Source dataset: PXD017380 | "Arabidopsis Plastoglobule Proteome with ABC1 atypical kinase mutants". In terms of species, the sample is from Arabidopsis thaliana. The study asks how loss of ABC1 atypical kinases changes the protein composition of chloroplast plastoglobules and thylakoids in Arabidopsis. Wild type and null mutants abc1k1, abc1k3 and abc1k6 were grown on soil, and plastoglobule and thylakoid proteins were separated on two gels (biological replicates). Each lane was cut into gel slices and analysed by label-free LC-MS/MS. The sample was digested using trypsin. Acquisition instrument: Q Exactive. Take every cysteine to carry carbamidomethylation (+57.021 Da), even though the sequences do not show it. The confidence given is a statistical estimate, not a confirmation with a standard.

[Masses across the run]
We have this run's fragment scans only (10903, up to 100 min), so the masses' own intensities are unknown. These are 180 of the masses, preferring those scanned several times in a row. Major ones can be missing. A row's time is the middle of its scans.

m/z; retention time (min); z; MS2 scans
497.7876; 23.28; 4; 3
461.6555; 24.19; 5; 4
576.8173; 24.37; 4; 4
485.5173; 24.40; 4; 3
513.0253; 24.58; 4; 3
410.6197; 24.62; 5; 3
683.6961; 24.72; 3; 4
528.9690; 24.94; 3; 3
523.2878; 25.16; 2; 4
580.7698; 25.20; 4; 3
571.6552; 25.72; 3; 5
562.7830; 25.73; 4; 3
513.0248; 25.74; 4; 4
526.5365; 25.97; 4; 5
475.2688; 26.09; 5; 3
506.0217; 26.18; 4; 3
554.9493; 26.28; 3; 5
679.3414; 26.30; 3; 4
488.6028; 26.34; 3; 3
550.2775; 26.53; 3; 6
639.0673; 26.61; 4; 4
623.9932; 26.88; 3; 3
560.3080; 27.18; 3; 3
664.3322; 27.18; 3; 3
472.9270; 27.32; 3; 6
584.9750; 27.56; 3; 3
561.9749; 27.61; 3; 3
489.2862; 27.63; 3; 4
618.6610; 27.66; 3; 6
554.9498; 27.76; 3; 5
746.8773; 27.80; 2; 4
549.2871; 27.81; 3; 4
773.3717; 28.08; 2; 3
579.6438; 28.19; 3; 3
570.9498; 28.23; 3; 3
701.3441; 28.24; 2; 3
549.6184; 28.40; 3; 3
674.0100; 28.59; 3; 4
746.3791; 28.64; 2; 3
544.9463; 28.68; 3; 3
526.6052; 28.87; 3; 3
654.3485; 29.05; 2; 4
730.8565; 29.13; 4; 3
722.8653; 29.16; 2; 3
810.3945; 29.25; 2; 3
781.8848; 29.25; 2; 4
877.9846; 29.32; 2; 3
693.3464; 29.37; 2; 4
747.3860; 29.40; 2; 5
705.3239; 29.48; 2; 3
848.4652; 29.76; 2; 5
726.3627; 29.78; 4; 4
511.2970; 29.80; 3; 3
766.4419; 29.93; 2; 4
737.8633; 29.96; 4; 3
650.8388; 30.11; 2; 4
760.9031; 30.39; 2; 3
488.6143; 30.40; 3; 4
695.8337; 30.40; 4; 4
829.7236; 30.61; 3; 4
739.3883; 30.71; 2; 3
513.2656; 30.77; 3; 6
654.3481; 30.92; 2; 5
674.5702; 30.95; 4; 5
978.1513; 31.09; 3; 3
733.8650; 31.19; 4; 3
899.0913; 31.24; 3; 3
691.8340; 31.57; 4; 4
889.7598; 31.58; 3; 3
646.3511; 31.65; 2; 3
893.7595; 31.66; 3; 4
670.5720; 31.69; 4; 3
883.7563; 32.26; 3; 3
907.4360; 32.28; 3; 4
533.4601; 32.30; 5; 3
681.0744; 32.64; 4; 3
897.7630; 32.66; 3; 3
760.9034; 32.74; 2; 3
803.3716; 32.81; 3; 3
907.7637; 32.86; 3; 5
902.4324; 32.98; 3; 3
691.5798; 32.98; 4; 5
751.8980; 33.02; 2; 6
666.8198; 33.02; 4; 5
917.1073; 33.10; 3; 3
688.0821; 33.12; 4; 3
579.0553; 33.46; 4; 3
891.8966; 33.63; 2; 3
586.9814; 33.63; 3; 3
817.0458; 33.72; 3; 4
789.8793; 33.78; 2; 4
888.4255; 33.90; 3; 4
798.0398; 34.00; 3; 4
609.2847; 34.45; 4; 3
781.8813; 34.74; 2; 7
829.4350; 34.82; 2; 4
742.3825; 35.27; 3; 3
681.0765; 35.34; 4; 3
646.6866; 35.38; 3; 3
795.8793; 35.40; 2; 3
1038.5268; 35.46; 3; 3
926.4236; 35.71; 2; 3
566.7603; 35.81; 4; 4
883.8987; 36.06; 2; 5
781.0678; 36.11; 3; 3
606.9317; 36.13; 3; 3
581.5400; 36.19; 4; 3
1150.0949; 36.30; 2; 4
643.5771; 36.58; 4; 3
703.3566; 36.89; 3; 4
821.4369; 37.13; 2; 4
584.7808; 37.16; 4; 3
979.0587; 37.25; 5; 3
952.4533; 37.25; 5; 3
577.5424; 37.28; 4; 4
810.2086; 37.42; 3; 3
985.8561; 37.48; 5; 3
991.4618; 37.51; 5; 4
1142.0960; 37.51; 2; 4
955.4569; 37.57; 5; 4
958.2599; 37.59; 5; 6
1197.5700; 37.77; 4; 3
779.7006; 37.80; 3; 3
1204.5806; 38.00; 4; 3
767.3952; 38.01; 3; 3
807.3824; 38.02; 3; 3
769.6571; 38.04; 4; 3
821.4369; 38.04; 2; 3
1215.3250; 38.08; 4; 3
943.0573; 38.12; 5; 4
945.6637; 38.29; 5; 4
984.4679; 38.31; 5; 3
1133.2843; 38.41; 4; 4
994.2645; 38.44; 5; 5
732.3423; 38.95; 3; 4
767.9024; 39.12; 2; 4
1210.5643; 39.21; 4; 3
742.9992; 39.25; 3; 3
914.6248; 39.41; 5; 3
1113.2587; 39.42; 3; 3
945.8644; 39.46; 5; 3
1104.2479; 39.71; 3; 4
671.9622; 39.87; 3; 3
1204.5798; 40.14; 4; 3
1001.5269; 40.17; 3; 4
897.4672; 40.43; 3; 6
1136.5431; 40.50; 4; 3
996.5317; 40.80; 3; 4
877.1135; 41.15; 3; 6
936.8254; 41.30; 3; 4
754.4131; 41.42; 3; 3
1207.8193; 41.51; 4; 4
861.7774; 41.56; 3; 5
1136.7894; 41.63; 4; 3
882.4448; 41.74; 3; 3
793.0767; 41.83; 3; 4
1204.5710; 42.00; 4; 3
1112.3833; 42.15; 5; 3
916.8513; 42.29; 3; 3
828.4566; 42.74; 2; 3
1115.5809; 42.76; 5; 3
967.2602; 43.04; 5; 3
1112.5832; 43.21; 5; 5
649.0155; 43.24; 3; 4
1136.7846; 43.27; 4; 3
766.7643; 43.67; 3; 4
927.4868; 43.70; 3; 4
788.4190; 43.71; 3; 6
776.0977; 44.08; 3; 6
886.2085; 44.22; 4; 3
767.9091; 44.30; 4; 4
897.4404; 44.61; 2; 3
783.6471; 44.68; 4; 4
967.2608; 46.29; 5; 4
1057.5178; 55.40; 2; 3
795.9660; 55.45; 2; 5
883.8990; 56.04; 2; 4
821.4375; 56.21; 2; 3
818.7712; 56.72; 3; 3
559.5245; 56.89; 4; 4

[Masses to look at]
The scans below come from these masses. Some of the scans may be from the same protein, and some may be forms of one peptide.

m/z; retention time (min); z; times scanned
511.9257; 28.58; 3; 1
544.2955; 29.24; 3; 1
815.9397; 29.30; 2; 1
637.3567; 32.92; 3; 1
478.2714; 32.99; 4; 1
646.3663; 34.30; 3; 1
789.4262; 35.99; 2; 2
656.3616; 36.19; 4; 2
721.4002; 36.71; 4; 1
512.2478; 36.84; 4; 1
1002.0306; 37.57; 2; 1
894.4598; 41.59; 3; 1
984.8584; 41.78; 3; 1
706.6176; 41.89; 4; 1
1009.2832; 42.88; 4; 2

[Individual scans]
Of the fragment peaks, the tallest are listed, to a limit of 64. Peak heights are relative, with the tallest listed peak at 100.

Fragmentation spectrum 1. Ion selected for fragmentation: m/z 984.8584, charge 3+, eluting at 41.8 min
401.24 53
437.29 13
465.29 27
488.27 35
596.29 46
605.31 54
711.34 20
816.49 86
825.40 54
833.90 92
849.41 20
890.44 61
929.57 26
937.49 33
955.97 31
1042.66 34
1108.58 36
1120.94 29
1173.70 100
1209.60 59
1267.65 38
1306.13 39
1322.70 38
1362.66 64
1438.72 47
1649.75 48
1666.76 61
Leading candidate: IITHPNFNGNTLDNDIMLIKLSSPATL (good, 90%)
Peak identities: 1173.70: y11, 833.90: b15++, 816.49: y8, 890.44: b16++, 1666.76: b15, 1209.60: b11, 605.31: b11++, 401.24: y4, 1649.75: b15-NH3, 596.29: b11-H2O++, 1267.65: b23-H2O++, 1322.70: b12, 488.27: y5, 1042.66: y10, 937.49: b8, 955.97: b17++, 465.29: b4, 929.57: y9, 437.29: a4

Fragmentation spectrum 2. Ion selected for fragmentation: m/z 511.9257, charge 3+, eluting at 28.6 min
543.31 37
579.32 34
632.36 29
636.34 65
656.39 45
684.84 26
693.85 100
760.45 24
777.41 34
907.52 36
Leading candidate: FDNSYFKDIKEK (firm, 99%)
Peak identities: 693.85: y11++, 636.34: y10++, 907.52: y7, 579.32: y9++, 632.36: y5, 684.84: y11-H2O++, 760.45: y6

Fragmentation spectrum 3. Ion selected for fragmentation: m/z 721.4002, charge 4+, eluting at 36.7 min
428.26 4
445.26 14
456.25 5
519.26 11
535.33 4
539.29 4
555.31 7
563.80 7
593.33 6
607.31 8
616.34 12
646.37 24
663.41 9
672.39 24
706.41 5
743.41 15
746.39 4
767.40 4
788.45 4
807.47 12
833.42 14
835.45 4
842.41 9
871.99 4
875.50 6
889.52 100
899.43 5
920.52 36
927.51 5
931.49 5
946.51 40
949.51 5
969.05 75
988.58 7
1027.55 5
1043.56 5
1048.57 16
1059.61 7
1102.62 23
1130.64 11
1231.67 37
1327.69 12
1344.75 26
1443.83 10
Leading candidate: LSNLGAKFDPPEGIVIENVPEKFVAAK (firm, 99%)
Peak identities: 889.52: y8, 969.05: y18++, 946.51: b9, 1231.67: y11, 920.52: y17++, 1344.75: y12, 646.37: y18+++, 1102.62: y10, 445.26: y8++, 807.47: y15++, 616.34: y11++, 1443.83: y13, 663.41: y6, 988.58: y9, 593.33: PPEGIV internal, 1043.56: b10, 428.26: b4, 535.33: y5, 871.99: y16++, 539.29: b6-NH3

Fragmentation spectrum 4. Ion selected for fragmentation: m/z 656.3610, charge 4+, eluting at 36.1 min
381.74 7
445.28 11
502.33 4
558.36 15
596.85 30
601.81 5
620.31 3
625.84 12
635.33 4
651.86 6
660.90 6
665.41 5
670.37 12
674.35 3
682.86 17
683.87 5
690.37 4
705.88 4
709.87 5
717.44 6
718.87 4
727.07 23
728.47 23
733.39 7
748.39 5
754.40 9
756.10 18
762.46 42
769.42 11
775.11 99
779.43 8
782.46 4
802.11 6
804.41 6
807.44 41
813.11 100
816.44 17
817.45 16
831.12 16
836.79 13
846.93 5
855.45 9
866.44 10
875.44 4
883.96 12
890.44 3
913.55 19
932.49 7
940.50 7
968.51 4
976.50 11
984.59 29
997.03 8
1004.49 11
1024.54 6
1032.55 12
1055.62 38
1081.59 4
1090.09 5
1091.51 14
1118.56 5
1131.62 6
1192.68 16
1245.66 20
Leading candidate: GGANGSLRFEAELKHAANAGLLNALK (firm, 99%)
Peak identities: 813.11: y23+++, 775.11: y22+++, 1055.62: y11, 596.85: y12++, 984.59: y10, 728.47: y7, 727.07: y20+++, 913.55: y9, 756.10: y21+++, 1192.68: y12, 558.36: y5, 836.79: y24+++, 445.28: y4, 976.50: b20++, 855.45: b17++, 1024.54: b21-NH3++, 651.86: p-H2O++++, 660.90: y13++, 717.44: y14++, 846.93: b17-NH3++

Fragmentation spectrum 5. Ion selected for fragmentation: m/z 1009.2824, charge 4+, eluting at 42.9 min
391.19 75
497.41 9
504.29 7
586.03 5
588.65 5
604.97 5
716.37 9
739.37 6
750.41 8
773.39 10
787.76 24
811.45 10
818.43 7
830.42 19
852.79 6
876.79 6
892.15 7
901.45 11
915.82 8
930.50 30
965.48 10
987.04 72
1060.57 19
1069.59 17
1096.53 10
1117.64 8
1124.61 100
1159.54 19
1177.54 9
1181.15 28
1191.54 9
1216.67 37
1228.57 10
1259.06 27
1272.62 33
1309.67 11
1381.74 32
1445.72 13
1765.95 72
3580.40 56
Leading candidate: LIQPLKDKYPNISYADLFQLASATAIEEAGGPDIPM[Oxidation]K (good, 90%)
Peak identities: 1124.61: b19++, 987.04: b17++, 1216.67: b21++, 1272.62: y12, 1381.74: b25++, 930.50: b16++, 1181.15: b20++, 787.76: b20+++, 1060.57: b18++, 830.42: y8, 1159.54: y11, 901.45: y9, 811.45: b21+++, 773.39: y7, 716.37: y6, 504.29: y4

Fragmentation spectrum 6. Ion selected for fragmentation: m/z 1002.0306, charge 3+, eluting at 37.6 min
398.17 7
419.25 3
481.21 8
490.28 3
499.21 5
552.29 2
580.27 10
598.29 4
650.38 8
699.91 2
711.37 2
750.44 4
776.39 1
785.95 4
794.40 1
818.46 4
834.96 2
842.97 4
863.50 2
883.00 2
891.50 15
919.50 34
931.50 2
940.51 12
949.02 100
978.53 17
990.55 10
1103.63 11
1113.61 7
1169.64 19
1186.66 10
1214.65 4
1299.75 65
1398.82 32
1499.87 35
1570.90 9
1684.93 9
Leading candidate: unidentified

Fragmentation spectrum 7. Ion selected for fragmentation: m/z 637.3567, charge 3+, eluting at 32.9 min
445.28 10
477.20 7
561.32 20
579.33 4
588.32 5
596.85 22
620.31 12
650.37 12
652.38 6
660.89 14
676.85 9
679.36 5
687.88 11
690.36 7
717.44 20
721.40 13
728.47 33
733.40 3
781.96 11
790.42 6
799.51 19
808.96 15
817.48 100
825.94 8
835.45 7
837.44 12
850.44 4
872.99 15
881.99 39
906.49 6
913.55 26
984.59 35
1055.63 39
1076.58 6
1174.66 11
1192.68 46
Compared with scan 4, the neutral mass is about 712.37 Da lighter. Recurring here: scan 4's y7, y9, y10, y11, y12, y12++, y13++ and y14++. Shifted by that mass, divided by the ion's charge: that scan's b20++ to 620.31 (b12++ here).
Leading candidate: FEAELKHAANAGLLNALK (firm, 99%)
Peak identities: 817.48: y16++, 1192.68: y12, 1055.63: y11, 881.99: y17++, 984.59: y10, 728.47: y7, 913.55: y9, 596.85: y12++, 717.44: y14++, 799.51: y8, 808.96: y16-NH3++, 872.99: y17-H2O++, 660.89: y13++, 620.31: b12++, 837.44: b7-H2O, 781.96: y15++, 445.28: y4, 676.85: b13++, 825.94: b16++, 477.20: b4, 652.38: y13-NH3++, 790.42: b15++, 588.32: y12-NH3++, 733.40: b14++

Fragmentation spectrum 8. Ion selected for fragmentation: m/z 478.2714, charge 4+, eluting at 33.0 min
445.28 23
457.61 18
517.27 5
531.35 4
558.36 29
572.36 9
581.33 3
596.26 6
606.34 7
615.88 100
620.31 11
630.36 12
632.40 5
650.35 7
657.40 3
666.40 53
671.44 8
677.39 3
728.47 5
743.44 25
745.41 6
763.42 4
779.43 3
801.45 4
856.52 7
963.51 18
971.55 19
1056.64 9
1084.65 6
The same neutral mass as scan 7, at another charge and at about the same time. Shared peaks include scan 7's b12++, y4 and y7.
Leading candidate: FEAELKHAANAGLLNALK (tentative, 60%)
Peak identities: 558.36: y5, 445.28: y4, 620.31: b12++, 671.44: y6, 728.47: y7

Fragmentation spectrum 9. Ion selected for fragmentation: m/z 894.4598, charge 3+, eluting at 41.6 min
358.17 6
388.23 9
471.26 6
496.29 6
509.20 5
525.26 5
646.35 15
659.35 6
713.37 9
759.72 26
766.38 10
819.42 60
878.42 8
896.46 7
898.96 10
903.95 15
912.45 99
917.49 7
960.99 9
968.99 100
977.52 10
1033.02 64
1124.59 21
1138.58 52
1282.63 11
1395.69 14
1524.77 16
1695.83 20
Leading candidate: NKPGVYTKVCNYVNWIQQTIAAN (good, 90%)
Peak identities: 968.99: b16++, 912.45: b15++, 1033.02: b17++, 819.42: b14++, 1138.58: b19-H2O++, 903.95: b15-NH3++, 646.35: PGVYTK internal, 496.29: b5, 358.17: QQT internal, 471.26: y5-H2O, 659.35: b6

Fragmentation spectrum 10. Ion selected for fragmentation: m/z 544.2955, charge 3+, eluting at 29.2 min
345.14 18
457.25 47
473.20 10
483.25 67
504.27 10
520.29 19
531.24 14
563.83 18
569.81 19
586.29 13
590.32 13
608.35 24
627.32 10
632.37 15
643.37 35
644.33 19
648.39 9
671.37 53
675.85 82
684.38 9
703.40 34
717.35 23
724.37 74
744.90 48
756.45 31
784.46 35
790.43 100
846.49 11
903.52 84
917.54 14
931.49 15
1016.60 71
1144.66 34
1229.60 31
Leading candidate: AASDAAQLISAKEDIK (firm, 99%)
Peak identities: 790.43: y7, 903.52: y8, 1016.60: y9, 744.90: y14++, 1144.66: y10, 703.40: y6, 608.35: y11++, 345.14: b4, 563.83: y10-H2O++, 632.37: y5, 504.27: y4

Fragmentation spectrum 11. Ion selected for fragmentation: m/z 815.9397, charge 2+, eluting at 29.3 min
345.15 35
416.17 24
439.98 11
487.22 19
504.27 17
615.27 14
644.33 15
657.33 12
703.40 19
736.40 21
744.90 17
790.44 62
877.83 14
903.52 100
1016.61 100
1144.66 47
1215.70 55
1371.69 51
Same neutral mass as scan 10, in a different charge state and at about the same time. Shared peaks include scan 10's b4, y4, y6, y7, y8, y9, y10 and y14++.
Leading candidate: AASDAAQLISAKEDIK (firm, 99%)
Peak identities: 1016.61: y9, 903.52: y8, 790.44: y7, 1215.70: y11, 1371.69: b14, 1144.66: y10, 345.15: b4, 416.17: b5, 736.40: y14-NH3++, 487.22: b6, 703.40: y6, 504.27: y4, 744.90: y14++, 615.27: b7

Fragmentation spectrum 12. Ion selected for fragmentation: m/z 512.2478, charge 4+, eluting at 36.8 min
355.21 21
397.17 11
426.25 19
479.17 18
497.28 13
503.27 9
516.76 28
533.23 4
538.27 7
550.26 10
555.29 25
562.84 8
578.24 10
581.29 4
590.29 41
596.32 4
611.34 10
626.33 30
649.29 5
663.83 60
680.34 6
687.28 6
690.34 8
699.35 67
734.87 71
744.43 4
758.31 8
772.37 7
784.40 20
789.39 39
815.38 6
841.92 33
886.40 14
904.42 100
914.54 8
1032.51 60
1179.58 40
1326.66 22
Leading candidate: YAEDVAAFFKDYAEAHAK (firm, 99%)
Peak identities: 904.42: y8, 734.87: y13++, 699.35: y12++, 1032.51: y9, 663.83: y11++, 590.29: y10++, 1179.58: y10, 789.39: y7, 841.92: y15++, 626.33: y6, 516.76: y9++, 555.29: y5, 1326.66: y11, 355.21: y3, 784.40: y14++, 426.25: y4, 479.17: b4, 886.40: y8-H2O, 578.24: b5, 690.34: y12-H2O++, 772.37: y7-NH3, 538.27: y5-NH3, 649.29: b6, 581.29: y10-H2O++

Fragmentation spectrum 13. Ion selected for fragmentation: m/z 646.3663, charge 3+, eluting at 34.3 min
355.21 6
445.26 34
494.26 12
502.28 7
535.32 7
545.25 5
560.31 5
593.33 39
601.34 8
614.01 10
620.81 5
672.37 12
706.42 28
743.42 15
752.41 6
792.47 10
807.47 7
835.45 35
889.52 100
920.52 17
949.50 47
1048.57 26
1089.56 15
Against scan 3, this peptide measures about 945.49 Da lighter. The peaks in common include scan 3's y5, y8, y8++, y15++ and y17++.
Leading candidate: PPEGIVIENVPEKFVAAK (firm, 99%)
Peak identities: 889.52: y8, 949.50: b9, 593.33: b6, 835.45: b8, 445.26: y8++, 706.42: b7, 1048.57: b10, 920.52: y17++, 672.37: PEKFVA internal, 494.26: b5, 614.01: y17+++, 792.47: y7, 601.34: PEKFV internal, 535.32: y5, 807.47: y15++

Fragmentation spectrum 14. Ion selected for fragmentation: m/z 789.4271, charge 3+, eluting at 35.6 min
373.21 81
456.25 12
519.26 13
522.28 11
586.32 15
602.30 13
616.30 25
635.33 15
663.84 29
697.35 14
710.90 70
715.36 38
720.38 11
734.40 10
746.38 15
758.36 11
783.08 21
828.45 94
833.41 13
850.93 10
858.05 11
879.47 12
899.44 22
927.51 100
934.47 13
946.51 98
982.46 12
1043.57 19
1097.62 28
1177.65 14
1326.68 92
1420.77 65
Relative to scan 3, the neutral mass is about 516.31 Da lighter. The peaks in common include scan 3's b9 and b10. Shifted by that mass: scan 3's y8 to 373.21 (y3 here), y10 to 586.32 (y5 here), y11 to 715.36 (y6 here), y12 to 828.45 (y7 here), y13 to 927.51 (y8 here).
Leading candidate: LSNLGAKFDPPEGIVIENVPEK (good, 90%)
Peak identities: 927.51: y8, 946.51: b9, 828.45: y7, 1326.68: b13, 373.21: y3, 710.90: y13++, 1420.77: y13, 715.36: y6, 663.84: b13++, 1097.62: y10, 1043.57: b10, 635.33: b12++, 586.32: y5, 697.35: y6-H2O, 833.41: y15-NH3++, 456.25: VIEN internal, 522.28: b10++, 720.38: b14++

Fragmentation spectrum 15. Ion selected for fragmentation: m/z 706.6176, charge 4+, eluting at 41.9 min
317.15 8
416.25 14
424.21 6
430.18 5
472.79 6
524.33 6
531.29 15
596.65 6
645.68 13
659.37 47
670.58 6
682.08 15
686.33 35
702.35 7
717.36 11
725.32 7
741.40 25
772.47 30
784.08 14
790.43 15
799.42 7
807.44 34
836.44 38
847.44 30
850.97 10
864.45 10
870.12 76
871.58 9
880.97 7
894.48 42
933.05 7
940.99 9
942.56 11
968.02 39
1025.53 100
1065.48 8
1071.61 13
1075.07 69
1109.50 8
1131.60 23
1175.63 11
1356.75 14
Leading candidate: SQTSASLVDFSSKEGDIEAVLKDIAGR (firm, 99%)
Peak identities: 1025.53: y19++, 870.12: y25+++, 1075.07: y20++, 659.37: y6, 894.48: y17++, 968.02: y18++, 836.44: y24+++, 807.44: y15++, 772.47: y7, 1131.60: y21++, 531.29: y5, 1356.75: y13, 1071.61: y10, 645.68: y18+++, 942.56: y9, 850.97: y16++, 317.15: b3, 702.35: p-NH3++++, 596.65: y17+++

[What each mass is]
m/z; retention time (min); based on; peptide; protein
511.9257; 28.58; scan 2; FDNSYFKDIKEK; APXT
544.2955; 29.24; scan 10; AASDAAQLISAKEDIK; APXT
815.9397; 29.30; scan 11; AASDAAQLISAKEDIK; APXT
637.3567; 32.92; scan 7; FEAELKHAANAGLLNALK; APXT
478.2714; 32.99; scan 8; FEAELKHAANAGLLNALK (uncertain); APXT, if the peptide is right
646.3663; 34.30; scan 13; PPEGIVIENVPEKFVAAK; APXT
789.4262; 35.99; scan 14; LSNLGAKFDPPEGIVIENVPEK; APXT
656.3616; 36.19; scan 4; GGANGSLRFEAELKHAANAGLLNALK; APXT
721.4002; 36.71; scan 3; LSNLGAKFDPPEGIVIENVPEKFVAAK; APXT
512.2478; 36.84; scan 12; YAEDVAAFFKDYAEAHAK; APXT
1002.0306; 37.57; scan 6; unknown; -
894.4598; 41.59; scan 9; NKPGVYTKVCNYVNWIQQTIAAN; Trypsin (P00761) of Sus scrofa, a contaminant
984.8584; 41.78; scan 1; IITHPNFNGNTLDNDIMLIKLSSPATL; Trypsin (P00761) of Sus scrofa, a contaminant
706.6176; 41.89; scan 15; SQTSASLVDFSSKEGDIEAVLKDIAGR; THF1
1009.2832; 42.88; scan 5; LIQPLKDKYPNISYADLFQLASATAIEEAGGPDIPM[Oxidation]K; APXT

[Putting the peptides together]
- Scans 1 and 9: 2 peptides of Trypsin (P00761, Sus scrofa), a common contaminant. These scans cover residues 78-104 and 209-231 of its 231 residues.
- Scans 2, 3, 4, 5, 7, 10, 11, 12, 13 and 14: 9 peptides of L-ascorbate peroxidase T, chloroplastic (APXT, Q42593). These scans cover residues 79-94, 128-190, 280-291 and 318-362 of its 426 residues. Scan 8 may belong here too.